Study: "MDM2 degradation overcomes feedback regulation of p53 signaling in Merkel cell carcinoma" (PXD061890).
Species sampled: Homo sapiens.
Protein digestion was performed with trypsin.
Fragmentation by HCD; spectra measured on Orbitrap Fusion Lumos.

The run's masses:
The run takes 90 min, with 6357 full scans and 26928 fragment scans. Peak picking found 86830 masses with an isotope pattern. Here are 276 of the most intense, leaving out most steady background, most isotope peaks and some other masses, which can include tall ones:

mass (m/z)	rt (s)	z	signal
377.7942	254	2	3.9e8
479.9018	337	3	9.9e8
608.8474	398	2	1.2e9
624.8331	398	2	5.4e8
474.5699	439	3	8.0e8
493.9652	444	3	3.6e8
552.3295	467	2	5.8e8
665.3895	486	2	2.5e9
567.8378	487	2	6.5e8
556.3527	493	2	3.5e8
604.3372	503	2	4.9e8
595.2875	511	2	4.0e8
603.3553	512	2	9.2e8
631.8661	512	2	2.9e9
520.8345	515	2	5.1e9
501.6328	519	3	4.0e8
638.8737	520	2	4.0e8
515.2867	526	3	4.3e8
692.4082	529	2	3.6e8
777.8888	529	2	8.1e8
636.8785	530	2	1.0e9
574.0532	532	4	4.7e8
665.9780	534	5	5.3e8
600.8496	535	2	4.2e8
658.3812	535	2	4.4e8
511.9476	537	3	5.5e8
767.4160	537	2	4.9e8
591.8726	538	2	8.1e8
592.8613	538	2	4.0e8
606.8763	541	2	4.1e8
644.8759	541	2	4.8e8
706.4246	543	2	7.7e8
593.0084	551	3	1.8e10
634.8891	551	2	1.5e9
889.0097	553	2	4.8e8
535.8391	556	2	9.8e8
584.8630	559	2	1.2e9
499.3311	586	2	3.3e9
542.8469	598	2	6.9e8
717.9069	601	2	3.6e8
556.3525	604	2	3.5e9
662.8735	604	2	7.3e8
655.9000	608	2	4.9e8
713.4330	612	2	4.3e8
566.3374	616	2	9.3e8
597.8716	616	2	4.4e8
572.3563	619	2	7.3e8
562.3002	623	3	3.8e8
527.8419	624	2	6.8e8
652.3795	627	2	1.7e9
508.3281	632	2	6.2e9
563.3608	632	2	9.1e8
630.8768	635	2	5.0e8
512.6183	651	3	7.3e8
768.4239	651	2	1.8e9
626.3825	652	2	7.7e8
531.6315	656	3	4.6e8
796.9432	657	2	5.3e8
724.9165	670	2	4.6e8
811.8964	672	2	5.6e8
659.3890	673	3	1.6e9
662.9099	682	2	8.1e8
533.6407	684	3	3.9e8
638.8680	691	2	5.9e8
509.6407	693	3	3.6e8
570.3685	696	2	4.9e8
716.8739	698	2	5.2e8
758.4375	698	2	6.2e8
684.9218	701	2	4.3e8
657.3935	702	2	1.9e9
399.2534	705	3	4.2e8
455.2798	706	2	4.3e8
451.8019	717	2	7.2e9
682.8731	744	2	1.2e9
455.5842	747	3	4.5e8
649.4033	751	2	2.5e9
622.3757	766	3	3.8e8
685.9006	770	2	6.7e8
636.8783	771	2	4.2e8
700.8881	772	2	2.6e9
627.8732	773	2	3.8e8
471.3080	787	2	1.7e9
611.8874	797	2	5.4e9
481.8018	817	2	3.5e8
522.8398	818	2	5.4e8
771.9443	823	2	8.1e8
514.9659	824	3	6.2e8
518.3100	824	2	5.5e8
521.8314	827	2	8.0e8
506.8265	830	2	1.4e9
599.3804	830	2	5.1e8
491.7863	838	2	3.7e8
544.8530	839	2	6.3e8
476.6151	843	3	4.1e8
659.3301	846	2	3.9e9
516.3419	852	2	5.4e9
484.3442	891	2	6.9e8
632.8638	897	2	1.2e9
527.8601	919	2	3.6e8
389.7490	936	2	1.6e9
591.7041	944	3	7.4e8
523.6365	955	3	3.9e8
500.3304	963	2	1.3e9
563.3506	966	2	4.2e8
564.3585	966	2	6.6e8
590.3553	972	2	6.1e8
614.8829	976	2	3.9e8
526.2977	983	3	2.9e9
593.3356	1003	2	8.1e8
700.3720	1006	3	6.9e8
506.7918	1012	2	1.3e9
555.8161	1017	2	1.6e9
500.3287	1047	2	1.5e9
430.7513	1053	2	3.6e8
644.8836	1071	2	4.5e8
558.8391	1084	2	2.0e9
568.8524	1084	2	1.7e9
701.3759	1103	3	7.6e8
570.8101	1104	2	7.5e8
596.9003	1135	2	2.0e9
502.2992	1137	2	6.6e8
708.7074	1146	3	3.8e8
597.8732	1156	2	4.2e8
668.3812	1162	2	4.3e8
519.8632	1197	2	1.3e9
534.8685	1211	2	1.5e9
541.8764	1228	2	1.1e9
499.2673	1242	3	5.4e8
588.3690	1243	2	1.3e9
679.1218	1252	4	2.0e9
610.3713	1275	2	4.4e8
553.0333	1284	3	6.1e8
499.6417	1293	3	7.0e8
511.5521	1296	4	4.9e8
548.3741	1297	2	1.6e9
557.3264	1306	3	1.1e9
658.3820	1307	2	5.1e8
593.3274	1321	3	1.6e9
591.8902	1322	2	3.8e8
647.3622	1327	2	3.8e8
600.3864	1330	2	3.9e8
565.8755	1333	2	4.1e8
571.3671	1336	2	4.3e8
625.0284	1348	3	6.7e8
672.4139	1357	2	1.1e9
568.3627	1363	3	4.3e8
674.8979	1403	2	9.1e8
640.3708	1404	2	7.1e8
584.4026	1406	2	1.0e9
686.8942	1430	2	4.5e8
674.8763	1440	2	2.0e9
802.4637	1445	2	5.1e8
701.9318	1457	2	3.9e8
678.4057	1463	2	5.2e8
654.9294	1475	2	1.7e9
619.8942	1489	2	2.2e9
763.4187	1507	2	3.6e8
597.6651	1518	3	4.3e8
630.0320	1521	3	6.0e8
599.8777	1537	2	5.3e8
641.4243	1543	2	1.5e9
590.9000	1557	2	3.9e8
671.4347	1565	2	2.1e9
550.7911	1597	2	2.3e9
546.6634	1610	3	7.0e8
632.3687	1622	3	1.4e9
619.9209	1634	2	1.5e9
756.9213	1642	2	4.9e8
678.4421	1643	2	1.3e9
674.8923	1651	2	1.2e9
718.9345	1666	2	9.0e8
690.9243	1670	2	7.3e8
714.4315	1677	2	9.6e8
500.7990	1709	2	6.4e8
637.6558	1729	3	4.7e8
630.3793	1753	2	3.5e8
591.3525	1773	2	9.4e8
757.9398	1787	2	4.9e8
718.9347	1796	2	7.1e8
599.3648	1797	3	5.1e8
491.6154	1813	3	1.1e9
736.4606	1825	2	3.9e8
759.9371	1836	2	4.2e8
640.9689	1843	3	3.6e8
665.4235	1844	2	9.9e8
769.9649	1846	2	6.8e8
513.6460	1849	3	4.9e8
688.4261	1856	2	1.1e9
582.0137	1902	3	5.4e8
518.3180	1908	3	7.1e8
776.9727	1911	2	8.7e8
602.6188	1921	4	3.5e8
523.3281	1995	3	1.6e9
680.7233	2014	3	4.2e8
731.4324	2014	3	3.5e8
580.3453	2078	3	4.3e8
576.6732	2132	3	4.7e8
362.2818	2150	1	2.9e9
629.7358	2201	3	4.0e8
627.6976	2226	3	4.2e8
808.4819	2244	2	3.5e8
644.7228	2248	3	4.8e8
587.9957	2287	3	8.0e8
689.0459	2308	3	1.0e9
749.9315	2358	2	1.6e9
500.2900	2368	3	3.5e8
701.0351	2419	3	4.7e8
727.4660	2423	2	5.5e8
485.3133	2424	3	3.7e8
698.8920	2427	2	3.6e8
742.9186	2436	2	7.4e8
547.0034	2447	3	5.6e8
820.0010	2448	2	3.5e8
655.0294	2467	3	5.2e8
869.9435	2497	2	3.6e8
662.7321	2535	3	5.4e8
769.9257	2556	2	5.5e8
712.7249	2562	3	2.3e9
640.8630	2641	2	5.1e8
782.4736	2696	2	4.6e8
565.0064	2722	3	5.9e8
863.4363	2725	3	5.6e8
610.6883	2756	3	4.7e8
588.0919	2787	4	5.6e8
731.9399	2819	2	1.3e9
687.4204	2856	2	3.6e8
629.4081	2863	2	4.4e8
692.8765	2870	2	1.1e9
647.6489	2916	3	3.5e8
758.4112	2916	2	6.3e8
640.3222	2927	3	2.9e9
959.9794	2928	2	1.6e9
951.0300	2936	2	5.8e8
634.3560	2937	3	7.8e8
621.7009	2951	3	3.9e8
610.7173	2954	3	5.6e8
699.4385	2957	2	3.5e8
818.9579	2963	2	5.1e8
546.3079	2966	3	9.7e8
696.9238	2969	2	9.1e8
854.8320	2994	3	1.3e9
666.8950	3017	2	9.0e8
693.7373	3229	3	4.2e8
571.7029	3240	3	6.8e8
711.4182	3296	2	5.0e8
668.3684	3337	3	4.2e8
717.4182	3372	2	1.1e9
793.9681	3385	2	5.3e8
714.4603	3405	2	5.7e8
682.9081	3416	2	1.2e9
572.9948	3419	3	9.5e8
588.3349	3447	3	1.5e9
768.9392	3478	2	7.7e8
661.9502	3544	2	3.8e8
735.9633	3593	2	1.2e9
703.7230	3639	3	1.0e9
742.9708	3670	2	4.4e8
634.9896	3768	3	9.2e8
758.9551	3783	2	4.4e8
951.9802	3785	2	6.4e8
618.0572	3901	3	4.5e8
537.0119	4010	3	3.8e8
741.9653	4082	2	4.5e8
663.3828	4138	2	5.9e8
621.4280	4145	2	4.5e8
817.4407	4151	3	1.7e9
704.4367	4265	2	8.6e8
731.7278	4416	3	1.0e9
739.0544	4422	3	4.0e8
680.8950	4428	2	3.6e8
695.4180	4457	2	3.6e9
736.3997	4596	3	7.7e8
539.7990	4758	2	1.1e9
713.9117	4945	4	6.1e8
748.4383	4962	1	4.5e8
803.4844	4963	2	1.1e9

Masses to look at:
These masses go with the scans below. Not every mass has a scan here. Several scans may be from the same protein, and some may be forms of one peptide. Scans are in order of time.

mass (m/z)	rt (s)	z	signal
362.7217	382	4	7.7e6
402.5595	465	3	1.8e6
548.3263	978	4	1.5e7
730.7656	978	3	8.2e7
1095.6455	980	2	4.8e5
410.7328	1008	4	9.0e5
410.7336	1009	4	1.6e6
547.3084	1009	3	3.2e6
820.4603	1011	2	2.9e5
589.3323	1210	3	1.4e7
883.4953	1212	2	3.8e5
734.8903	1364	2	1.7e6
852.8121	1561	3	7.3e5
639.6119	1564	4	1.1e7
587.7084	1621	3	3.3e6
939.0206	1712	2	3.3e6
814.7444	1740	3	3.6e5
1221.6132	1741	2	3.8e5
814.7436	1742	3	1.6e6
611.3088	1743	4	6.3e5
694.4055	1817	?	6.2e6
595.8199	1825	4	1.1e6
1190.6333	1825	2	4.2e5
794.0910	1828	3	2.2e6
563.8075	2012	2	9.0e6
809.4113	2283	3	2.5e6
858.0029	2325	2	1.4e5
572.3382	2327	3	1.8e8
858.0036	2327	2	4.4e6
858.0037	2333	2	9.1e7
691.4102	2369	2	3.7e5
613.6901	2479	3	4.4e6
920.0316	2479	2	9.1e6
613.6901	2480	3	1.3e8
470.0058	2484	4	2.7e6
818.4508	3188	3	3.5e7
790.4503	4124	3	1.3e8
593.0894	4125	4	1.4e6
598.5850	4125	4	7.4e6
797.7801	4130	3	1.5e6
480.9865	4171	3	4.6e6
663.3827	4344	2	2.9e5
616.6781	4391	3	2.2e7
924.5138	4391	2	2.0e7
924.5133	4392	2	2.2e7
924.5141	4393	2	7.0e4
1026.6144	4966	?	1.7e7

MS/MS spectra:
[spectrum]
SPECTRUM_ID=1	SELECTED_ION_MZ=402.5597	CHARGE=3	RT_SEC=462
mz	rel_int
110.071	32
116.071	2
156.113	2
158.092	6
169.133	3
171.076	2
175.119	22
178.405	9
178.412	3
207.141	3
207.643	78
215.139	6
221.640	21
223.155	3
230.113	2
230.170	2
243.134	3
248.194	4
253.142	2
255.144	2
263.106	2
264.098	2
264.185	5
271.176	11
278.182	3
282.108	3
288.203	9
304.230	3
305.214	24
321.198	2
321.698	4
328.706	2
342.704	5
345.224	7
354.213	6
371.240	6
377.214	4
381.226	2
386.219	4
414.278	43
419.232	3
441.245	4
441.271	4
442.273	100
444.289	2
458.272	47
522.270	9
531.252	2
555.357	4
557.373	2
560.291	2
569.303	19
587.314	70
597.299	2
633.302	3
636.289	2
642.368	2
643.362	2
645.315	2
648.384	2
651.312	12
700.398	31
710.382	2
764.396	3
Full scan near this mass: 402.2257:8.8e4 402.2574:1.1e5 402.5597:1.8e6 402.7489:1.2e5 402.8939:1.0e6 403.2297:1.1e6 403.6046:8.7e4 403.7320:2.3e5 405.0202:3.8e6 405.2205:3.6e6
Call: [TMTpro]-HIESM[Oxidation]IR (70%); [TMTpro]-HLESM[Oxidation]LR (30%)
Interpreted peaks for the first candidate: 110.071: H immonium | 158.092: y1-17 | 175.119: y1 | 215.139: int. IE-28 | 221.640: b1(2+) | 243.134: int. IE | 271.176: y2-17 | 278.182: b2(2+) | 288.203: y2 | 305.214: intact tag | 342.704: b3(2+) | 371.240: y3-64 | 377.214: b4-18(2+) | 381.226: parent-64(3+) | 386.219: b4(2+) | 414.278: a1 | 442.273: b1 | 458.272: y4-64 | 522.270: y4 | 555.357: b2 | 587.314: y5-64 | 633.302: y5-18 | 651.312: y5 | 700.398: y6-64 | 764.396: y6

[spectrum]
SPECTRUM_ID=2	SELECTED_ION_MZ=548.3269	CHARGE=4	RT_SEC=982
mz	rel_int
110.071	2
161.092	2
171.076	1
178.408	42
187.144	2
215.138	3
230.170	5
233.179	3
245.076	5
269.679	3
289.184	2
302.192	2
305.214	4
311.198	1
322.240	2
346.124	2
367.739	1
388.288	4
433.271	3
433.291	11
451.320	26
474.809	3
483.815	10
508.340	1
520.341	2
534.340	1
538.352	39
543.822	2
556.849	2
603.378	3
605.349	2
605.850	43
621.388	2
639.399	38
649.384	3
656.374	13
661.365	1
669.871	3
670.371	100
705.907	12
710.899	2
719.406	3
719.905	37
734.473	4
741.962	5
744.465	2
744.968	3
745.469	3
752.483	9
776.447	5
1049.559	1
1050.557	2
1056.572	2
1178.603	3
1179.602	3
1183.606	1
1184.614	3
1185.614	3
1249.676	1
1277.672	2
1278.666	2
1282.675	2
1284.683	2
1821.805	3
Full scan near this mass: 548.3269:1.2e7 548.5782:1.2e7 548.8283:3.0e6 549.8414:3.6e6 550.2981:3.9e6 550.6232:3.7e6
Call: [TMTpro]-QK[TMTpro]TEDEVLTSK[TMTpro] (99%)
Interpreted peaks: 187.144: int. LT-28 | 215.138: int. LT | 245.076: int. ED | 269.679: y2(2+) | 305.214: intact tag | 311.198: y3-18(2+) | 346.124: int. TED | 367.739: y4-18(2+) | 433.271: b1 | 433.291: b2(2+) | 451.320: y1 | 474.809: b3-18(2+) | 483.815: b3(2+) | 520.341: y2-18 | 538.352: y2 | 543.822: parent-18(4+) | 605.850: b5(2+) | 621.388: y3-18 | 639.399: y3 | 661.365: b6-18(2+) | 670.371: b6(2+) | 710.899: b7-18(2+) | 719.905: b7(2+) | 734.473: y4-18 | 752.483: y4 | 776.447: b8(2+)

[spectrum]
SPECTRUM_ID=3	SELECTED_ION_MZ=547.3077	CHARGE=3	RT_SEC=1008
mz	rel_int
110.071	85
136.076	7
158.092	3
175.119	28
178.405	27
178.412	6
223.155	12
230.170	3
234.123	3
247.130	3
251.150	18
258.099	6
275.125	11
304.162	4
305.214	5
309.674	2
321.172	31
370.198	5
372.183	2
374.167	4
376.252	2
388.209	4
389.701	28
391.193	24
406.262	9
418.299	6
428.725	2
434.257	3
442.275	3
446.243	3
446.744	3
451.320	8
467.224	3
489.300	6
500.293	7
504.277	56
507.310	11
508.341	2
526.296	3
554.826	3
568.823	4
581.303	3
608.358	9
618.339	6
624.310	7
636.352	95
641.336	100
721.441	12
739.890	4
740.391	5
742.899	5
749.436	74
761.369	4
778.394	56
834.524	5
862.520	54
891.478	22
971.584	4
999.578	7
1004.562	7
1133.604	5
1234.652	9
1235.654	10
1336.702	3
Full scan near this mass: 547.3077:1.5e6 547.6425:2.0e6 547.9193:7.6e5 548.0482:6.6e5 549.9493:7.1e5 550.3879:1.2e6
Call: [TMTpro]-TTEILHHLSER (99%)
Interpreted peaks: 110.071: H immonium | 158.092: y1-17 | 175.119: y1 | 223.155: int. LH-28 | 247.130: int. HH-28 | 251.150: int. LH | 275.125: int. HH | 304.162: y2 | 305.214: intact tag | 321.172: y5(2+) | 374.167: y3-17 | 388.209: int. LHH | 389.701: y6(2+) | 391.193: y3 | 406.262: b1 | 446.243: y7(2+) | 446.744: y7(2+) iso1 | 467.224: int. HLSE | 489.300: b2-18 | 500.293: b6(2+) | 504.277: y4 | 507.310: b2 | 568.823: b7(2+) | 608.358: a3 | 618.339: b3-18 | 624.310: y5-17 | 636.352: b3 | 641.336: y5 | 721.441: a4 | 749.436: b4 | 761.369: y6-17 | 778.394: y6 | 834.524: a5 | 862.520: b5 | 891.478: y7 | 971.584: a6 | 999.578: b6 | 1004.562: y8 | 1133.604: y9 | 1234.652: y10 | 1235.654: y10 iso1

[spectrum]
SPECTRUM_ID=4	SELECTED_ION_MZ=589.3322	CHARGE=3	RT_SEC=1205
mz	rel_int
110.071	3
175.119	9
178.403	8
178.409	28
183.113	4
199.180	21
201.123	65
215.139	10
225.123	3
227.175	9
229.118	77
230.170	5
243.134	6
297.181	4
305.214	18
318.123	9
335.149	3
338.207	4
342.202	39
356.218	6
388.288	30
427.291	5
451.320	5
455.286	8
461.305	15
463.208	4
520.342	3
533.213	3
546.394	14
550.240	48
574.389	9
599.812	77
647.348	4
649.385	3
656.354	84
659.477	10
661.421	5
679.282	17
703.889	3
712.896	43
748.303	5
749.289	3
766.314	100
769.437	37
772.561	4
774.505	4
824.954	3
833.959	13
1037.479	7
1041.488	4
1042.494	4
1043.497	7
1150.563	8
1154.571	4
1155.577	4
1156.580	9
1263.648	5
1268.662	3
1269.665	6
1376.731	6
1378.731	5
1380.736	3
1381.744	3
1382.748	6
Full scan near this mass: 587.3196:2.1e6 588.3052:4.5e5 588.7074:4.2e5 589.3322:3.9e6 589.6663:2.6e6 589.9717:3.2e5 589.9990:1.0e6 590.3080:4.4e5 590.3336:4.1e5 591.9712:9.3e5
Call: VELLLK[TMTpro]SESQC[Carbamidomethyl]R (99%)
Interpreted peaks: 175.119: y1 | 199.180: int. LL-28 | 201.123: a2 | 215.139: int. EL-28 | 225.123: int. EL-18 | 227.175: int. LL | 229.118: b2 | 243.134: int. EL | 305.214: intact tag | 318.123: y2-17 | 335.149: y2 | 338.207: int. ELL-18 | 342.202: b3 | 356.218: int. ELL | 427.291: a4 | 455.286: b4 | 463.208: y3 | 520.342: int. K[TMTpro]S | 533.213: y4-17 | 546.394: int. LK[TMTpro] | 550.240: y4 | 599.812: y7(2+) | 647.348: y8-18(2+) | 649.385: int. K[TMTpro]SE | 656.354: y8(2+) | 659.477: int. LLK[TMTpro] | 679.282: y5 | 703.889: y9-18(2+) | 712.896: y9(2+) | 748.303: y6-18 | 749.289: y6-17 | 766.314: y6 | 769.437: y10(2+) | 772.561: int. LLLK[TMTpro] | 824.954: y11-18(2+) | 833.959: y11(2+)

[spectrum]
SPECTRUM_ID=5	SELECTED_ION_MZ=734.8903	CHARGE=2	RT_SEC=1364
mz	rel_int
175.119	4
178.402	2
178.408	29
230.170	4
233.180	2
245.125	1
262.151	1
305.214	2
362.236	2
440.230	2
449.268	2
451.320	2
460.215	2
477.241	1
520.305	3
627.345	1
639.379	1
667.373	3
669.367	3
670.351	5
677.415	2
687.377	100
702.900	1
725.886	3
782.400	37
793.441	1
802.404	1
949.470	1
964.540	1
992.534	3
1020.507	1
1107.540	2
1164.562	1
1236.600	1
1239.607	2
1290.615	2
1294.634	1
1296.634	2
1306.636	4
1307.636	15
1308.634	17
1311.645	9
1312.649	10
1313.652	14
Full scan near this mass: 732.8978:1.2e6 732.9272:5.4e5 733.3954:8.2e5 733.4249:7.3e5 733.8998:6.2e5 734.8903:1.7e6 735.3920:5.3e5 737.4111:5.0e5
Call: [TMTpro]-GSAFDPLSQSR (99%)
Interpreted peaks: 175.119: y1 | 245.125: y2-17 | 262.151: y2 | 305.214: intact tag | 362.236: b1 | 449.268: b2 | 460.215: y4-17 | 477.241: y4 | 520.305: b3 | 639.379: a4 | 667.373: b4 | 669.367: y6-18 | 670.351: y6-17 | 687.377: y6 | 725.886: parent-18(2+) | 782.400: b5 | 802.404: y7 | 949.470: y8 | 964.540: a7 | 992.534: b7 | 1020.507: y9 | 1107.540: y10

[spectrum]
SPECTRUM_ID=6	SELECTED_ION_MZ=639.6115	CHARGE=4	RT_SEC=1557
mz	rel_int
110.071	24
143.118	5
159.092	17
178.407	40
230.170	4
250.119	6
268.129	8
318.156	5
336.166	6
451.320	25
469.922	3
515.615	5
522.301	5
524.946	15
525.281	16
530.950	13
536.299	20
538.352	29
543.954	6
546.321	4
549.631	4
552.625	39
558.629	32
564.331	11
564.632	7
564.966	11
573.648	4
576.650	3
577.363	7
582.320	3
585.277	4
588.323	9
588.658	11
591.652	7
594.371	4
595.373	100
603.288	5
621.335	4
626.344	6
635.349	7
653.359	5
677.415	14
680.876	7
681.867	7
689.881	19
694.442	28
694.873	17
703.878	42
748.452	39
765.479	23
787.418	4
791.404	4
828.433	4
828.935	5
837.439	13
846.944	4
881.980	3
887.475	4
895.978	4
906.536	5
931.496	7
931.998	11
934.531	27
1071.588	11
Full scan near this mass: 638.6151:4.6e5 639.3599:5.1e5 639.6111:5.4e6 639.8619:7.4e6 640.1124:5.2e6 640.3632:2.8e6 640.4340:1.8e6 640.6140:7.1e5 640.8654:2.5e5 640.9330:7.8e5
Call: [TMTpro]-ATSLAWHPTHPSTVAVGSK[TMTpro] (99%)
Interpreted peaks: 110.071: H immonium | 159.092: W immonium | 318.156: int. HPT-18 | 336.166: int. HPT | 451.320: y1 | 530.950: b12(3+) | 536.299: b7(2+) | 538.352: y2 | 546.321: b3-18 | 564.331: b3 | 564.632: b13(3+) | 564.966: b13(3+) iso1 | 577.363: y3-18 | 595.373: y3 | 621.335: b15(3+) | 626.344: b9-18(2+) | 635.349: b9(2+) | 677.415: b4 | 694.442: y4 | 694.873: b10-18(2+) | 703.878: b10(2+) | 748.452: b5 | 765.479: y5 | 837.439: b13-18(2+) | 895.978: b14(2+) | 906.536: a6 | 931.496: b15(2+) | 931.998: b15(2+) iso1 | 934.531: b6 | 1071.588: b7

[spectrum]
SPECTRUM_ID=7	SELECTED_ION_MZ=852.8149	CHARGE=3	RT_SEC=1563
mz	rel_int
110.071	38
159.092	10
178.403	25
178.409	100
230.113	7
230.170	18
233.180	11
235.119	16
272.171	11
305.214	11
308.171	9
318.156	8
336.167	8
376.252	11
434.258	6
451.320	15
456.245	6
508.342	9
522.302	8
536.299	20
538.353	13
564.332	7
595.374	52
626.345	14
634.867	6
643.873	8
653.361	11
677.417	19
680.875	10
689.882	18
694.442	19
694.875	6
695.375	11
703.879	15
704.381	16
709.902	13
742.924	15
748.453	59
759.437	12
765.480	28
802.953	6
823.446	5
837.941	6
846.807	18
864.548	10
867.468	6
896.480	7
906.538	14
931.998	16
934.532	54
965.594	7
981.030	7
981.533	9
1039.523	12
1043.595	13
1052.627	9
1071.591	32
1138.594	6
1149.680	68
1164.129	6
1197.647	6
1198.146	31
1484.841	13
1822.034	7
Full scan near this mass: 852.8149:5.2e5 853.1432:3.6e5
Call: [TMTpro]-ATSLAWHPTHPSTVAVGSK[TMTpro] selected as M+1 (99%)
Interpreted peaks: 110.071: H immonium | 159.092: W immonium | 235.119: int. HP | 305.214: intact tag | 318.156: int. HPT-18 | 336.167: int. HPT | 376.252: b1 | 451.320: y1 | 456.245: int. PSTVA | 536.299: b7(2+) | 538.353: y2 | 564.332: b3 | 595.374: y3 | 626.345: b9-18(2+) | 634.867: y10-18(2+) | 643.873: y10(2+) | 677.417: b4 | 694.442: y4 | 694.875: b10-18(2+) | 695.375: b10-18(2+) iso1 | 703.879: b10(2+) | 704.381: b10(2+) iso1 | 742.924: y12(2+) | 748.453: b5 | 765.480: y5 | 846.807: parent-17(3+) | 864.548: y6 | 906.538: a6 | 934.532: b6 | 965.594: y7 | 981.030: b16(2+) | 981.533: b16(2+) iso1 | 1043.595: a7 | 1052.627: y8 | 1071.591: b7 | 1149.680: y9 | 1484.841: y12

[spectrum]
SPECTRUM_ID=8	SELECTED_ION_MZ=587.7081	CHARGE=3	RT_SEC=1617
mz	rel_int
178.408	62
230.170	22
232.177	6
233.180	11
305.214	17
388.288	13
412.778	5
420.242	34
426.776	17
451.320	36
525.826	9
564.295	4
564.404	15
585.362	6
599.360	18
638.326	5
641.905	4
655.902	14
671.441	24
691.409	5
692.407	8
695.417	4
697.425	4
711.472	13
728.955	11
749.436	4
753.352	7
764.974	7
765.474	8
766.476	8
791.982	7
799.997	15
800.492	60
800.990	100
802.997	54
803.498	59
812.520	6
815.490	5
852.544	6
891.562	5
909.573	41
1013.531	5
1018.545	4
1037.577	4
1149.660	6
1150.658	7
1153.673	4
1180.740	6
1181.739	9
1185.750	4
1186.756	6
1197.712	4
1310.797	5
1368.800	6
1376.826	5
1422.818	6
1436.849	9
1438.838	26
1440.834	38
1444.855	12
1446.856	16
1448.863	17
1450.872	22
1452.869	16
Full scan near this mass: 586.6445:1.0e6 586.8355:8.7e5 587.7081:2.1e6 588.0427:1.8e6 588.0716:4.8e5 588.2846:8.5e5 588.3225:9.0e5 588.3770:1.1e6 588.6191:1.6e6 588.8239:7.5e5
Call: [TMTpro]-DK[TMTpro]PTFIK[TMTpro] (99%)
Interpreted peaks: 305.214: intact tag | 420.242: b1 | 426.776: b2(2+) | 451.320: y1 | 525.826: b4(2+) | 564.404: y2 | 599.360: b5(2+) | 655.902: b6(2+) | 671.441: y6(2+) | 711.472: y3 | 812.520: y4 | 852.544: b2 | 891.562: y5-18 | 909.573: y5 | 1197.712: b5 | 1310.797: b6

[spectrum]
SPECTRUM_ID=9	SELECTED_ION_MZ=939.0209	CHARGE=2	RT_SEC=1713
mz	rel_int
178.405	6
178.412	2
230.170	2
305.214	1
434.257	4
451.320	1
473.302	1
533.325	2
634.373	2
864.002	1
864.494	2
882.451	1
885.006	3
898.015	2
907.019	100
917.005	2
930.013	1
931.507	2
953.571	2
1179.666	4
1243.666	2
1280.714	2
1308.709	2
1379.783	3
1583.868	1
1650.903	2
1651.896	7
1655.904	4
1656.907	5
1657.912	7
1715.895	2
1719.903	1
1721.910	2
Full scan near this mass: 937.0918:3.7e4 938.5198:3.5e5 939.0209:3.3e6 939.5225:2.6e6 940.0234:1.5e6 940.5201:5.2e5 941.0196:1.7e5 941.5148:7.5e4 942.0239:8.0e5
Call: [TMTpro]-EVTPEGLQM[Oxidation]VK[TMTpro] + a sodium ion in place of a proton (+21.982 Da) (site open) (40%)
Interpreted peaks: 305.214: intact tag | 434.257: b1 | 451.320: y1 | 533.325: b2 | 634.373: b3 | 882.451: b5 | 907.019: parent-64(2+) | 930.013: parent-18(2+) | 1179.666: y8-64 | 1243.666: y8 | 1280.714: y9-64 | 1379.783: y10-64

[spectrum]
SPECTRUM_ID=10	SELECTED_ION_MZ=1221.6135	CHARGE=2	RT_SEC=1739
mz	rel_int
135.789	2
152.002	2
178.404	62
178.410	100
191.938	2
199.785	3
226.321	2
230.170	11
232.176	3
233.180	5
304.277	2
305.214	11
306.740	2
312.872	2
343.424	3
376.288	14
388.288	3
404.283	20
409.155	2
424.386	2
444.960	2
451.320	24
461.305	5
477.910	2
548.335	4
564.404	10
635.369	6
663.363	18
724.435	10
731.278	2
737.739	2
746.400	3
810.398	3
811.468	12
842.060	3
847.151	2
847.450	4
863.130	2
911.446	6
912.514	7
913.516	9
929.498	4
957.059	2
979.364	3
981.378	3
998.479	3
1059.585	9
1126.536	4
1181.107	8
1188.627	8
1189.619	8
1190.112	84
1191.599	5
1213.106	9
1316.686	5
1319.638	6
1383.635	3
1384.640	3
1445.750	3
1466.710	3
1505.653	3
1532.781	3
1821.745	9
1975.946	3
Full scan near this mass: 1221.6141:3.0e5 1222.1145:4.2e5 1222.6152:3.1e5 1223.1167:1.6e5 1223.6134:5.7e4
Call: [TMTpro]-VGSDM[Oxidation]TSQQEFTSC[Carbamidomethyl]LK[TMTpro] (99%)
Interpreted peaks: 305.214: intact tag | 376.288: a1 | 404.283: b1 | 451.320: y1 | 461.305: b2 | 548.335: b3 | 564.404: y2 | 635.369: a4 | 663.363: b4 | 724.435: y3 | 746.400: b5-64 | 810.398: b5 | 811.468: y4 | 847.450: b6-64 | 911.446: b6 | 912.514: y5 | 998.479: b7 | 1059.585: y6 | 1126.536: b8 | 1188.627: y7 | 1189.619: parent-64(2+) | 1213.106: parent-17(2+) | 1316.686: y8 | 1319.638: b10-64 | 1383.635: b10 | 1384.640: b10 iso1 | 1466.710: b11-64

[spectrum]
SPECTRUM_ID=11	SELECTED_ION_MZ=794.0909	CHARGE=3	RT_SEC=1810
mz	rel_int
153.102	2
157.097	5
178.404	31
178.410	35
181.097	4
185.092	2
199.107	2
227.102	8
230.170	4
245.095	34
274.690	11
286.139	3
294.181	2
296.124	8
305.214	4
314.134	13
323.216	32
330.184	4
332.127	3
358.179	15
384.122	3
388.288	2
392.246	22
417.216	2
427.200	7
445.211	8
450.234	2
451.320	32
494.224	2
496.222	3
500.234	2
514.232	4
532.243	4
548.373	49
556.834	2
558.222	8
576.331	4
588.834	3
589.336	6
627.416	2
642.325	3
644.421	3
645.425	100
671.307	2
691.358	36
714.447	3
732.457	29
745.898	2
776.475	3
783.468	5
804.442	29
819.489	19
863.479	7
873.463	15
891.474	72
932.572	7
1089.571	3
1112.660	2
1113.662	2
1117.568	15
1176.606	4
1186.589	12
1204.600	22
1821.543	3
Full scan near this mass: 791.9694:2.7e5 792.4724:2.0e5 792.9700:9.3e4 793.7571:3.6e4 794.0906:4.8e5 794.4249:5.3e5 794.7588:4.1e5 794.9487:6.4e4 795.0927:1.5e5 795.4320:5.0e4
Call: [TMTpro]-SPSDLSPESPM[Oxidation]LSSPPK[TMTpro] (99%)
Interpreted peaks: 157.097: int. PS-28 | 185.092: int. PS | 199.107: int. PE-28 | 227.102: int. PE | 245.095: int. PM[Oxidation] | 274.690: y2(2+) | 296.124: int. SPE-18 | 305.214: intact tag | 314.134: int. SPE | 323.216: y3(2+) | 332.127: int. SPM[Oxidation] | 358.179: int. PM[Oxidation]L | 392.246: b1 | 445.211: int. SPM[Oxidation]L | 451.320: y1 | 500.234: int. PSDLS | 532.243: int. PM[Oxidation]LSS | 548.373: y2 | 556.834: y8-64(2+) | 558.222: int. PESPM[Oxidation] | 576.331: b3 | 588.834: y8(2+) | 627.416: y3-18 | 645.425: y3 | 671.307: int. PESPM[Oxidation]L | 691.358: b4 | 714.447: y4-18 | 732.457: y4 | 804.442: b5 | 819.489: y5 | 863.479: a6 | 873.463: b6-18 | 891.474: b6 | 932.572: y6 | 1089.571: a8 | 1112.660: y8-64 | 1113.662: y8-64 iso1 | 1117.568: b8 | 1176.606: a9 | 1186.589: b9-18 | 1204.600: b9

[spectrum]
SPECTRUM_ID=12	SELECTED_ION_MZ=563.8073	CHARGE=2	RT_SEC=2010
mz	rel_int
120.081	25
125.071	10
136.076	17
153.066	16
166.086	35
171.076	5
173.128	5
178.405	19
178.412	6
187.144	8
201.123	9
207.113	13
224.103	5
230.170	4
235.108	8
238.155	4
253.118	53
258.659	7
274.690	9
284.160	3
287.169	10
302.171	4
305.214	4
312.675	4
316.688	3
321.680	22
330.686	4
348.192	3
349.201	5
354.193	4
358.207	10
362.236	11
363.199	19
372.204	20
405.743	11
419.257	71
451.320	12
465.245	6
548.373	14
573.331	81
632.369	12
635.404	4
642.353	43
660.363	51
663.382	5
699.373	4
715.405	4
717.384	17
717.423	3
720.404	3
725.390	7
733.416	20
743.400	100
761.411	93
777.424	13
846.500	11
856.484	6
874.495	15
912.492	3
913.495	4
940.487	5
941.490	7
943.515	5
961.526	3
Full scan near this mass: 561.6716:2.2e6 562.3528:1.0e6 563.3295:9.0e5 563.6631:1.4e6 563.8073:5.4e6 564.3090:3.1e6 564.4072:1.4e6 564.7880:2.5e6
Call: [TMTpro]-GGPGSTLSF (99%)
Interpreted peaks: 120.081: F immonium | 166.086: y1 | 173.128: int. LS-28 | 201.123: int. LS | 235.108: y2-18 | 253.118: y2 | 284.160: int. STL-18 | 302.171: int. STL | 305.214: intact tag | 348.192: y3-18 | 362.236: b1 | 419.257: b2 | 573.331: b4 | 632.369: a5 | 642.353: b5-18 | 660.363: b5 | 733.416: a6 | 743.400: b6-18 | 761.411: b6 | 846.500: a7 | 856.484: b7-18 | 874.495: b7 | 943.515: b8-18 | 961.526: b8

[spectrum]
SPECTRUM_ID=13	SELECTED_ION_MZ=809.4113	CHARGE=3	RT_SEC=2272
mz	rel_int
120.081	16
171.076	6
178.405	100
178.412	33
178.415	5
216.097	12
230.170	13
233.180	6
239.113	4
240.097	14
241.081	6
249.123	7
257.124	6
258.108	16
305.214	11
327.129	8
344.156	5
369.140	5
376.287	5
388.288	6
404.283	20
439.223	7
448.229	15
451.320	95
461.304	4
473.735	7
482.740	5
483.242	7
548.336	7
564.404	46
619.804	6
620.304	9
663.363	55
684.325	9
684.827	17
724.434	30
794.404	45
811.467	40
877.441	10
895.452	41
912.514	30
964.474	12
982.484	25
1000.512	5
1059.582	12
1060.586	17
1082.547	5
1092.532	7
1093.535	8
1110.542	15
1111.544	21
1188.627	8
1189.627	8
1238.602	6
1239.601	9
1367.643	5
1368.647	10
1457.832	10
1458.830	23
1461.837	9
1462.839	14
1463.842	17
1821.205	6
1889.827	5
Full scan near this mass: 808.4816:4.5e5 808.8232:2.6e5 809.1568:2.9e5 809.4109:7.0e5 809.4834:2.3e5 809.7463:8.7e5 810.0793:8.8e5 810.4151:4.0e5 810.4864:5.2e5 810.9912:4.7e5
Compared with scan 10, this peptide measures about 16.00 Da lighter. The peaks in common include scan 10's b4, y1, y2, y3, y4, y5, y6 and y7. Shifted by that mass: scan 10's b5 to 794.404, b6 to 895.452, b7 to 982.484, b8 to 1110.542, b10 to 1367.643.
Call: [TMTpro]-VGSDMTSQQEFTSC[Carbamidomethyl]LK[TMTpro] (99%)
Interpreted peaks: 120.081: F immonium | 216.097: int. SQ | 240.097: int. QE-18 | 249.123: int. FT | 257.124: int. QQ | 258.108: int. QE | 305.214: intact tag | 344.156: int. SQQ | 376.287: a1 | 404.283: b1 | 451.320: y1 | 461.304: b2 | 548.336: b3 | 564.404: y2 | 663.363: b4 | 724.434: y3 | 794.404: b5 | 811.467: y4 | 877.441: b6-18 | 895.452: b6 | 912.514: y5 | 964.474: b7-18 | 982.484: b7 | 1059.582: y6 | 1082.547: a8 | 1092.532: b8-18 | 1093.535: b8-18 iso1 | 1110.542: b8 | 1111.544: b8 iso1 | 1188.627: y7 | 1189.627: y7 iso1 | 1238.602: b9 | 1239.601: b9 iso1 | 1367.643: b10

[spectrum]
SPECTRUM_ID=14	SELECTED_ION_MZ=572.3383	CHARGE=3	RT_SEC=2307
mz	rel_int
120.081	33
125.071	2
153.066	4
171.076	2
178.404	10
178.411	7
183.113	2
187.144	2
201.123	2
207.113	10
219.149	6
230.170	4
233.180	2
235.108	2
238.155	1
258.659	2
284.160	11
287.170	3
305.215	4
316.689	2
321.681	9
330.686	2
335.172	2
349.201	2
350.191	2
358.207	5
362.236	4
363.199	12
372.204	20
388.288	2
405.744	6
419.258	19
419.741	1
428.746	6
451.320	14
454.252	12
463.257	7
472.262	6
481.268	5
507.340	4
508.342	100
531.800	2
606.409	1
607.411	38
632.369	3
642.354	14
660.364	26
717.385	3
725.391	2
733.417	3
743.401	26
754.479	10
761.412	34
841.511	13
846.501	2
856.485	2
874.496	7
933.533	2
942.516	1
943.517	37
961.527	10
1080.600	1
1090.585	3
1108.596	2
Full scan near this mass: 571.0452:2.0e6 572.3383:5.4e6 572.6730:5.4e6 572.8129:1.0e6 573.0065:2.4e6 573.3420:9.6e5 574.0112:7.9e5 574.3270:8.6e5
Relative to scan 12, this peptide measures about 588.39 Da heavier. Recurring here: scan 12's b1, b2, b5, b6, b7 and b8. Shifted by that mass: scan 12's y1 to 754.479 (y4 here), y2 to 841.511 (y5 here).
Call: [TMTpro]-GGPGSTLSFVGK[TMTpro] (99%)
Interpreted peaks: 120.081: F immonium | 183.113: int. LS-18 | 201.123: int. LS | 207.113: int. SF-28 | 235.108: int. SF | 305.215: intact tag | 362.236: b1 | 419.258: b2 | 451.320: y1 | 508.342: y2 | 607.411: y3 | 632.369: a5 | 642.354: b5-18 | 660.364: b5 | 733.417: a6 | 743.401: b6-18 | 754.479: y4 | 761.412: b6 | 841.511: y5 | 846.501: a7 | 856.485: b7-18 | 874.496: b7 | 933.533: a8 | 943.517: b8-18 | 961.527: b8 | 1080.600: a9 | 1090.585: b9-18 | 1108.596: b9

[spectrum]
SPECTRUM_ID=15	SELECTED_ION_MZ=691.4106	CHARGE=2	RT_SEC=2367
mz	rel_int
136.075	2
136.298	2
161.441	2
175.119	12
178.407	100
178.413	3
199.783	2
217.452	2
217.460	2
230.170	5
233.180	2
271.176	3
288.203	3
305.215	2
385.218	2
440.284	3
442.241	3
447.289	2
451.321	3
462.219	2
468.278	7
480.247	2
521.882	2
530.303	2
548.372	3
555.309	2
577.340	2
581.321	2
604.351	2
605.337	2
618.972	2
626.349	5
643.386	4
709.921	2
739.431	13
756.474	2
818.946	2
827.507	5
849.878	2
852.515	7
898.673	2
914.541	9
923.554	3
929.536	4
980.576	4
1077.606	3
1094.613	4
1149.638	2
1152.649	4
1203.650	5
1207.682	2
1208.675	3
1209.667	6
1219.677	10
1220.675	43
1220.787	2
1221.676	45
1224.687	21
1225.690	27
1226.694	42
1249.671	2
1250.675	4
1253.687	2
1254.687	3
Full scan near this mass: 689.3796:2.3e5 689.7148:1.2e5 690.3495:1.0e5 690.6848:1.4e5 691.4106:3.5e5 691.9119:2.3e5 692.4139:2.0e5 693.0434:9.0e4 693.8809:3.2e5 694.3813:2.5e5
Call: [TMTpro]-YSALLAGNLR (99%)
Interpreted peaks: 136.075: Y immonium | 175.119: y1 | 271.176: y2-17 | 288.203: y2 | 305.215: intact tag | 385.218: y3-17 | 440.284: a1 | 442.241: y4-17 | 468.278: b1 | 530.303: y5 | 555.309: b2 | 626.349: b3 | 643.386: y6 | 739.431: b4 | 756.474: y7 | 827.507: y8 | 852.515: b5 | 914.541: y9 | 923.554: b6 | 980.576: b7 | 1094.613: b8

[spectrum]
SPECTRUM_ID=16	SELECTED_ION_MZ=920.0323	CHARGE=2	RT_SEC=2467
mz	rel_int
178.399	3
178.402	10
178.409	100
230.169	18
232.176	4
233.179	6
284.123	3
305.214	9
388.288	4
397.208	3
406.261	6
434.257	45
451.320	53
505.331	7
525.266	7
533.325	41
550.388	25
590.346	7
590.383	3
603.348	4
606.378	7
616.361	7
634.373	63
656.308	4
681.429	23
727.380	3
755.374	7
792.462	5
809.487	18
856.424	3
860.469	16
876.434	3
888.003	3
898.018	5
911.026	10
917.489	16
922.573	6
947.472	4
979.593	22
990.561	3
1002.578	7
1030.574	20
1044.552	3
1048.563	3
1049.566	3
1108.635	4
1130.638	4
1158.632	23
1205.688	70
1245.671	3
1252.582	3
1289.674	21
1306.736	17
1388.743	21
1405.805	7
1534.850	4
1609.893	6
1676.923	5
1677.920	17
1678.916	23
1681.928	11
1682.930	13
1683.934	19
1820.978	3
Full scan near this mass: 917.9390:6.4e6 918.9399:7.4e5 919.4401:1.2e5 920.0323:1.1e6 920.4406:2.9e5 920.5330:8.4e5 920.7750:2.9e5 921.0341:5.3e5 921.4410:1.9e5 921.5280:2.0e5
Call: [TMTpro]-EVTPEGLQMVK[TMTpro] (99%)
Interpreted peaks: 284.123: int. PEG | 305.214: intact tag | 397.208: int. PEGL | 406.261: a1 | 434.257: b1 | 451.320: y1 | 505.331: a2 | 525.266: int. PEGLQ | 533.325: b2 | 550.388: y2 | 603.348: y8(2+) | 606.378: a3 | 616.361: b3-18 | 634.373: b3 | 656.308: int. PEGLQM | 681.429: y3 | 792.462: y4-17 | 809.487: y4 | 860.469: b5 | 911.026: parent-18(2+) | 917.489: b6 | 922.573: y5 | 979.593: y6 | 1002.578: a7 | 1030.574: b7 | 1108.635: y7 | 1130.638: a8 | 1158.632: b8 | 1205.688: y8 | 1289.674: b9 | 1306.736: y9 | 1388.743: b10 | 1405.805: y10

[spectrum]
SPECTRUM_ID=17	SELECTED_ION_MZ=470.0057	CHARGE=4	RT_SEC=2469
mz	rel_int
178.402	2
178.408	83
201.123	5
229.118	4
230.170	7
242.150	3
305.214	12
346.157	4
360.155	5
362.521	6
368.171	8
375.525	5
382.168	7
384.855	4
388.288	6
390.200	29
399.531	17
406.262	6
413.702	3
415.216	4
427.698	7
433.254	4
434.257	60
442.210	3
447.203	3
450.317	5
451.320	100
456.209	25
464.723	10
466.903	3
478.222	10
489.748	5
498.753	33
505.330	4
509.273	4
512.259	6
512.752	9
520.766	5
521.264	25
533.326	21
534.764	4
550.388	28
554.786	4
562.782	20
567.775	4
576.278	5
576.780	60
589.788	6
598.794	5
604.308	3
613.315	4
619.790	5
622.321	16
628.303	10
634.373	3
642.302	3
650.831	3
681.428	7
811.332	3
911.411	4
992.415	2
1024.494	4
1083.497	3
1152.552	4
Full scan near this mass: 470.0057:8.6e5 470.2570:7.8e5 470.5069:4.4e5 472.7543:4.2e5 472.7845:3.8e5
Relative to scan 16, the neutral mass is about 37.94 Da heavier. Recurring here: that scan's b1, b2, b3, y1, y2 and y3. Moved by the same mass, divided by the ion's charge: scan 16's y8(2+) to 622.321.
Call: [TMTpro]-EVTPEGLQMVK[TMTpro], carrying a calcium ion in place of two protons (+37.947 Da) at an undetermined site (90%)
Interpreted peaks: 305.214: intact tag | 406.262: a1 | 434.257: b1 | 451.320: y1 | 505.330: a2 | 533.326: b2 | 550.388: y2 | 613.315: y8-18(2+) | 622.321: y8(2+) | 634.373: b3 | 681.428: y3

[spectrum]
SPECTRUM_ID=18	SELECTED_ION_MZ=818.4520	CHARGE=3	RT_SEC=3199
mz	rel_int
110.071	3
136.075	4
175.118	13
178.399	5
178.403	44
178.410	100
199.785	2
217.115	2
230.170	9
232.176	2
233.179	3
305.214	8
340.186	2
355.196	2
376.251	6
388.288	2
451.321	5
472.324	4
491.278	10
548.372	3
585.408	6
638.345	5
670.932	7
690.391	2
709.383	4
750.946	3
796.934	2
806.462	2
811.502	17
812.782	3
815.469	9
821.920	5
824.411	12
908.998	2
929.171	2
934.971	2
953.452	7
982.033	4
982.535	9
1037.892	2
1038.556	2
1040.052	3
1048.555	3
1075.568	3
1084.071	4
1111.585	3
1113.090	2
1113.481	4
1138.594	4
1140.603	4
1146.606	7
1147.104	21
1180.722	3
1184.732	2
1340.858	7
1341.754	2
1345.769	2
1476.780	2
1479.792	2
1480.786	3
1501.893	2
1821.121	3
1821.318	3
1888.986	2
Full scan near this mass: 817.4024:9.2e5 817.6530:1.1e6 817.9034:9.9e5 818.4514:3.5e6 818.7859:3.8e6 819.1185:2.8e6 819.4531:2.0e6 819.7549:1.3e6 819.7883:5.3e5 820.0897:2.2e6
Call: unknown

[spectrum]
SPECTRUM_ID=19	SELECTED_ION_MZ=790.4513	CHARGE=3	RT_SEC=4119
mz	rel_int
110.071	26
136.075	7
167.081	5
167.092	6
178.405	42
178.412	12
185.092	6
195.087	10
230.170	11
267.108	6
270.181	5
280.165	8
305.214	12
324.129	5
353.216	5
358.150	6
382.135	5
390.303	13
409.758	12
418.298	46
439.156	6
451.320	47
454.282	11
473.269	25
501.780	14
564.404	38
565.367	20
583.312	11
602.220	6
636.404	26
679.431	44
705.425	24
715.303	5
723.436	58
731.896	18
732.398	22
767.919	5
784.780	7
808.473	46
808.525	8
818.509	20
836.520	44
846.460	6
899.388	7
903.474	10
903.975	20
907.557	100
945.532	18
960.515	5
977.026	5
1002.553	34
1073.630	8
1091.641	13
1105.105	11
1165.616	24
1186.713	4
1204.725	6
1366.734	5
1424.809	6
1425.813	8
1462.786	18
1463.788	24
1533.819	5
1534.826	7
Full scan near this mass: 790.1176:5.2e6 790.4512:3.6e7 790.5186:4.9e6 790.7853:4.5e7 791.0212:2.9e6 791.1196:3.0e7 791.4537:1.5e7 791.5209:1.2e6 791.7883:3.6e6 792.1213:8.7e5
Call: [TMTpro]-IFASIAPSIYGHEDIK[TMTpro] (99%)
Interpreted peaks: 110.071: H immonium | 136.075: Y immonium | 167.081: int. PS-18 | 167.092: int. GH-28 | 185.092: int. PS | 195.087: int. GH | 267.108: int. HE | 305.214: intact tag | 324.129: int. GHE | 358.150: int. YGH | 382.135: int. HED | 390.303: a1 | 418.298: b1 | 439.156: int. GHED | 451.320: y1 | 473.269: y5(2+) | 501.780: y6(2+) | 564.404: y2 | 565.367: b2 | 583.312: y7(2+) | 636.404: b3 | 679.431: y3 | 705.425: b4-18 | 723.436: b4 | 731.896: y10(2+) | 732.398: y10(2+) iso1 | 784.780: parent-17(3+) | 808.473: y4 | 808.525: a5 | 818.509: b5-18 | 836.520: b5 | 903.474: b14(2+) | 903.975: b14(2+) iso1 | 907.557: b6 | 945.532: y5 | 1002.553: y6 | 1073.630: b8-18 | 1091.641: b8 | 1165.616: y7 | 1186.713: b9-18 | 1204.725: b9 | 1424.809: b11 | 1425.813: b11 iso1 | 1462.786: y10 | 1463.788: y10 iso1 | 1533.819: y11 | 1534.826: y11 iso1

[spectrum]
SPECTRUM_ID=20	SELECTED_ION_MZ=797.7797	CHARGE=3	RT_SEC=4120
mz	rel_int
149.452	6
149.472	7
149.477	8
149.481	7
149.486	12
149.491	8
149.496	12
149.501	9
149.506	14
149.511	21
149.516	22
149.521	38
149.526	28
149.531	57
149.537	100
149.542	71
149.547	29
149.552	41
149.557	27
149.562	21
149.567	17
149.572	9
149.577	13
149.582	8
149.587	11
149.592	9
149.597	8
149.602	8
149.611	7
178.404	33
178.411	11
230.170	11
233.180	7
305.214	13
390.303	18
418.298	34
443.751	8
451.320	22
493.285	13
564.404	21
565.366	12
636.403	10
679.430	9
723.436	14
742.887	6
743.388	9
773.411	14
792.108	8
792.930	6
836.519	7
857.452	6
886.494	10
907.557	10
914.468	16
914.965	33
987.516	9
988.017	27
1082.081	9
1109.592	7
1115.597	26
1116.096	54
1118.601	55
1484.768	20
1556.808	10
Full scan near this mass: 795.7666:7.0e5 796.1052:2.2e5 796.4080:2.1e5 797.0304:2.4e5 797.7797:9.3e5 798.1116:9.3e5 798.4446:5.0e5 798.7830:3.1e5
Compared with scan 19, this peptide measures about 21.99 Da heavier. Recurring here: scan 19's b2, b3, b4, b5, b6, y1, y2 and y3. Shifted by that mass, divided by the ion's charge: scan 19's b14(2+) to 914.468, y10 to 1484.768, y10(2+) to 742.887.
Call: [TMTpro]-IFASIAPSIYGHEDIK[TMTpro] and a sodium ion in place of a proton (+21.982 Da), position not fixed by the fragments (90%)
Interpreted peaks: 305.214: intact tag | 390.303: a1 | 418.298: b1 | 451.320: y1 | 564.404: y2 | 565.366: b2 | 636.403: b3 | 679.430: y3 | 723.436: b4 | 742.887: y10(2+) | 743.388: y10(2+) iso1 | 792.108: parent-17(3+) | 836.519: b5 | 907.557: b6 | 914.468: b14(2+) | 914.965: b14(2+) iso1 | 987.516: y15(2+) | 1484.768: y10

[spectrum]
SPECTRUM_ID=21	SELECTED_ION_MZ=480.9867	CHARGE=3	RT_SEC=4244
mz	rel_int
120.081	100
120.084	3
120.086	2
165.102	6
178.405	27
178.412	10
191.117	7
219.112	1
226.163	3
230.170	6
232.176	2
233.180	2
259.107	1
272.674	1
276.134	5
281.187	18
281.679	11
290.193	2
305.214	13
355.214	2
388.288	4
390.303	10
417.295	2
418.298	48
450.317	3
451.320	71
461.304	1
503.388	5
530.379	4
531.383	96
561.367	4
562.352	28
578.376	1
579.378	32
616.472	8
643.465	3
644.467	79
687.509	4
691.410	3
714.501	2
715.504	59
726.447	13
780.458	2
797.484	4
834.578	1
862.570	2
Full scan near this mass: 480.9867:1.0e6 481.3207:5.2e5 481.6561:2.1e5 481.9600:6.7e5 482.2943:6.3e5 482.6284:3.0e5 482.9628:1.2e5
Call: [TMTpro]-LLLAFQK[TMTpro] (99%)
Interpreted peaks: 120.081: F immonium | 191.117: int. AF-28 | 219.112: int. AF | 226.163: y1(2+) | 276.134: int. FQ | 281.679: y2-17(2+) | 290.193: y2(2+) | 305.214: intact tag | 355.214: y3-17(2+) | 390.303: a1 | 418.298: b1 | 451.320: y1 | 503.388: a2 | 531.383: b2 | 561.367: y2-18 | 562.352: y2-17 | 579.378: y2 | 616.472: a3 | 644.467: b3 | 687.509: a4 | 715.504: b4 | 726.447: y3 | 780.458: y4-17 | 797.484: y4 | 834.578: a5 | 862.570: b5

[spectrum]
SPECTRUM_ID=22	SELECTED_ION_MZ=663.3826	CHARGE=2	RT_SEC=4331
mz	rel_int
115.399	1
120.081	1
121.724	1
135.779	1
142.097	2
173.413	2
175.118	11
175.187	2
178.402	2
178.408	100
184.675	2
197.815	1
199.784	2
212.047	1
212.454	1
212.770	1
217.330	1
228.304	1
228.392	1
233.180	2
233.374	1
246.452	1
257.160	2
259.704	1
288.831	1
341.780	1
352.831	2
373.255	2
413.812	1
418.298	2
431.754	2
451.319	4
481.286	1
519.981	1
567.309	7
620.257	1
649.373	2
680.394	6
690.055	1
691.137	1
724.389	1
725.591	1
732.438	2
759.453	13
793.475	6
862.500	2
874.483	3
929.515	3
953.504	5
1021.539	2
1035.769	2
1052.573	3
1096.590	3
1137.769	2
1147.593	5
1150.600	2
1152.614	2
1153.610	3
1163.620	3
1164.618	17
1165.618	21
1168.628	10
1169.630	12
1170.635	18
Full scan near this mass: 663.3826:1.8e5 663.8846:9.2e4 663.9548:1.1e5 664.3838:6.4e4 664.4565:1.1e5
Call: [TMTpro]-FDILC[Carbamidomethyl]VVR (99%)
Interpreted peaks: 120.081: F immonium | 175.118: y1 | 257.160: y2-17 | 373.255: y3 | 567.309: b2 | 680.394: b3 | 759.453: y6 | 793.475: b4 | 874.483: y7 | 953.504: b5 | 1052.573: b6

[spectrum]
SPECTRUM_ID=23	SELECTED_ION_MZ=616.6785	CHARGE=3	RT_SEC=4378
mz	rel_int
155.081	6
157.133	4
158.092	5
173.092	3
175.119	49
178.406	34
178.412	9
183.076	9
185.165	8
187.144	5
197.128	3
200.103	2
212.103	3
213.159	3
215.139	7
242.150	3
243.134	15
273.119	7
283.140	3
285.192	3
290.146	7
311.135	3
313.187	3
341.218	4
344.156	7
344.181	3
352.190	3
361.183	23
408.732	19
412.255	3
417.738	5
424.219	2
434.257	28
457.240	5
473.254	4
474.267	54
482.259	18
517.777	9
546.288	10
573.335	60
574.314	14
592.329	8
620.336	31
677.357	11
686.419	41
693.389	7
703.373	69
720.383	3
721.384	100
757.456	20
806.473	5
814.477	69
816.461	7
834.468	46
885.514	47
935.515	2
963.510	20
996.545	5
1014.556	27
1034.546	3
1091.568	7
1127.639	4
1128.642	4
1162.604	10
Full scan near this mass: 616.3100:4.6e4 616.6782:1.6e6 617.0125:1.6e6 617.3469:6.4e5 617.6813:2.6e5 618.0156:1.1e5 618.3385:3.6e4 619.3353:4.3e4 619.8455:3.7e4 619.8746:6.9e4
Call: [TMTpro]-EWTLEAGALVLADR (99%)
Interpreted peaks: 158.092: y1-17 | 175.119: y1 | 185.165: int. LV-28 | 187.144: int. TL-28 | 197.128: int. TL-18 | 200.103: int. AGA | 213.159: int. LV | 215.139: int. TL | 242.150: int. GAL | 243.134: int. LE | 273.119: y2-17 | 290.146: y2 | 313.187: int. AGAL | 341.218: int. GALV | 344.156: y3-17 | 344.181: int. TLE | 361.183: y3 | 434.257: b1 | 457.240: y4-17 | 474.267: y4 | 573.335: y5 | 620.336: b2 | 686.419: y6 | 693.389: a3 | 703.373: b3-18 | 721.384: b3 | 757.456: y7 | 806.473: a4 | 814.477: y8 | 816.461: b4-18 | 834.468: b4 | 885.514: y9 | 935.515: a5 | 963.510: b5 | 996.545: y10-18 | 1014.556: y10 | 1034.546: b6 | 1091.568: b7 | 1127.639: y11 | 1128.642: y11 iso1 | 1162.604: b8

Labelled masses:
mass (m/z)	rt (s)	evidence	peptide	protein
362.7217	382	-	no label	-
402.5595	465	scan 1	[TMTpro]-HIESM[Oxidation]IR (I or L uncertain)	MCM2 (or a close relative)
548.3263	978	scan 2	[TMTpro]-QK[TMTpro]TEDEVLTSK[TMTpro]	TRIR
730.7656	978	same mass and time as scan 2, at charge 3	[TMTpro]-QK[TMTpro]TEDEVLTSK[TMTpro]	TRIR
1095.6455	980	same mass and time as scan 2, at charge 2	[TMTpro]-QK[TMTpro]TEDEVLTSK[TMTpro]	TRIR
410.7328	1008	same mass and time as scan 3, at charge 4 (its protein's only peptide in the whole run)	[TMTpro]-TTEILHHLSER	HAUS1 (rests on one peptide)
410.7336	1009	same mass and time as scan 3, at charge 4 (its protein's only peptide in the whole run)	[TMTpro]-TTEILHHLSER	HAUS1 (rests on one peptide)
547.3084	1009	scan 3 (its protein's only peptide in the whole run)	[TMTpro]-TTEILHHLSER	HAUS1 (rests on one peptide)
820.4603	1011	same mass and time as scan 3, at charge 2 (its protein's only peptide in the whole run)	[TMTpro]-TTEILHHLSER	HAUS1 (rests on one peptide)
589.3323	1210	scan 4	VELLLK[TMTpro]SESQC[Carbamidomethyl]R	PAICS
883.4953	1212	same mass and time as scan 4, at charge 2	VELLLK[TMTpro]SESQC[Carbamidomethyl]R	PAICS
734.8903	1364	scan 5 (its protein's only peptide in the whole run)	[TMTpro]-GSAFDPLSQSR	IFT88 (rests on one peptide)
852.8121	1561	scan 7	[TMTpro]-ATSLAWHPTHPSTVAVGSK[TMTpro] selected as M+1	DDB2
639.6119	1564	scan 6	[TMTpro]-ATSLAWHPTHPSTVAVGSK[TMTpro]	DDB2
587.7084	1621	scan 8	[TMTpro]-DK[TMTpro]PTFIK[TMTpro]	DDB2
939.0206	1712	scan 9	[TMTpro]-EVTPEGLQM[Oxidation]VK[TMTpro] with a sodium ion in place of a proton (+21.982 Da); the site is not settled (only a guess)	PAICS, if the peptide is right
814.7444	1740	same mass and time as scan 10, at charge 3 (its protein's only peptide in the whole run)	[TMTpro]-VGSDM[Oxidation]TSQQEFTSC[Carbamidomethyl]LK[TMTpro]	PEX19 (rests on one peptide)
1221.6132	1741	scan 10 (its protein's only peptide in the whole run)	[TMTpro]-VGSDM[Oxidation]TSQQEFTSC[Carbamidomethyl]LK[TMTpro]	PEX19 (rests on one peptide)
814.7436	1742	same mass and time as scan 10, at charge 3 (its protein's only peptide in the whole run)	[TMTpro]-VGSDM[Oxidation]TSQQEFTSC[Carbamidomethyl]LK[TMTpro]	PEX19 (rests on one peptide)
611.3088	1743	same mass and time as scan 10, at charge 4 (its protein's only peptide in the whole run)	[TMTpro]-VGSDM[Oxidation]TSQQEFTSC[Carbamidomethyl]LK[TMTpro]	PEX19 (rests on one peptide)
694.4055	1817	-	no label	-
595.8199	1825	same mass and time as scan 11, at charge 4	[TMTpro]-SPSDLSPESPM[Oxidation]LSSPPK[TMTpro]	STMN3
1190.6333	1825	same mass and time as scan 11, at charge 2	[TMTpro]-SPSDLSPESPM[Oxidation]LSSPPK[TMTpro]	STMN3
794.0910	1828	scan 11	[TMTpro]-SPSDLSPESPM[Oxidation]LSSPPK[TMTpro]	STMN3
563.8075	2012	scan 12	[TMTpro]-GGPGSTLSF	TRIR
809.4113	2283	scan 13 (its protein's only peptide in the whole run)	[TMTpro]-VGSDMTSQQEFTSC[Carbamidomethyl]LK[TMTpro]	PEX19 (rests on one peptide)
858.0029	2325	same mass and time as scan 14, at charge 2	[TMTpro]-GGPGSTLSFVGK[TMTpro]	TRIR
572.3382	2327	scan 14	[TMTpro]-GGPGSTLSFVGK[TMTpro]	TRIR
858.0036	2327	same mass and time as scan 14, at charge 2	[TMTpro]-GGPGSTLSFVGK[TMTpro]	TRIR
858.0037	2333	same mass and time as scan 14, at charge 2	[TMTpro]-GGPGSTLSFVGK[TMTpro]	TRIR
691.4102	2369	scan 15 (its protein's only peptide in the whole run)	[TMTpro]-YSALLAGNLR	SLC27A3 (rests on one peptide)
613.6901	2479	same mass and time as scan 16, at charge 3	[TMTpro]-EVTPEGLQMVK[TMTpro]	PAICS
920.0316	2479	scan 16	[TMTpro]-EVTPEGLQMVK[TMTpro]	PAICS
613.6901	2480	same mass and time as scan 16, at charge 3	[TMTpro]-EVTPEGLQMVK[TMTpro]	PAICS
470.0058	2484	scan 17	[TMTpro]-EVTPEGLQMVK[TMTpro] with a calcium ion in place of two protons (+37.947 Da) (unlocalised)	PAICS
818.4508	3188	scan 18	no label	-
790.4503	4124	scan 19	[TMTpro]-IFASIAPSIYGHEDIK[TMTpro]	MCM2
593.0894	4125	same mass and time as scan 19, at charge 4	[TMTpro]-IFASIAPSIYGHEDIK[TMTpro]	MCM2
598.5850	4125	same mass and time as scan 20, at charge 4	[TMTpro]-IFASIAPSIYGHEDIK[TMTpro], carrying a sodium ion in place of a proton (+21.982 Da) at an undetermined site	MCM2
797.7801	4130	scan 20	[TMTpro]-IFASIAPSIYGHEDIK[TMTpro] with a sodium ion in place of a proton (+21.982 Da); the site is not settled	MCM2
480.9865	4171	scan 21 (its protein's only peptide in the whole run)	[TMTpro]-LLLAFQK[TMTpro]	CBX2 (rests on one peptide)
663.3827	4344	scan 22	[TMTpro]-FDILC[Carbamidomethyl]VVR	MCM2
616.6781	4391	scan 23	[TMTpro]-EWTLEAGALVLADR	MCM2
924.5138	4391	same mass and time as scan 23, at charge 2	[TMTpro]-EWTLEAGALVLADR	MCM2
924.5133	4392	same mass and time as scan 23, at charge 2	[TMTpro]-EWTLEAGALVLADR	MCM2
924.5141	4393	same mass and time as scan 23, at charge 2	[TMTpro]-EWTLEAGALVLADR	MCM2
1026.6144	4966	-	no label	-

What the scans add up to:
- Scans 1, 19, 20, 22 and 23: 4 peptides of DNA replication licensing factor MCM2 (MCM2, P49736). These scans cover residues 477-492, 568-581, 657-664 and 766-772 of its 904 residues. 1 of the peptides could also come from a close relative.
- Scans 2, 12 and 14: 3 peptides of Telomerase RNA component interacting RNase (TRIR, Q9BQ61). These scans cover residues 107-118 and 136-146 of its 176 residues.
- Scans 4, 16 and 17: 2 peptides of Bifunctional phosphoribosylaminoimidazole carboxylase/phosphoribosylaminoimidazole succinocarboxamide synthetase (PAICS, P22234). These scans cover residues 236-246 and 256-267 of its 425 residues. Scan 9 may belong here too.
- Scans 6, 7 and 8: 2 peptides of DNA damage-binding protein 2 (DDB2, Q92466). These scans cover residues 114-132 and 145-151 of its 427 residues.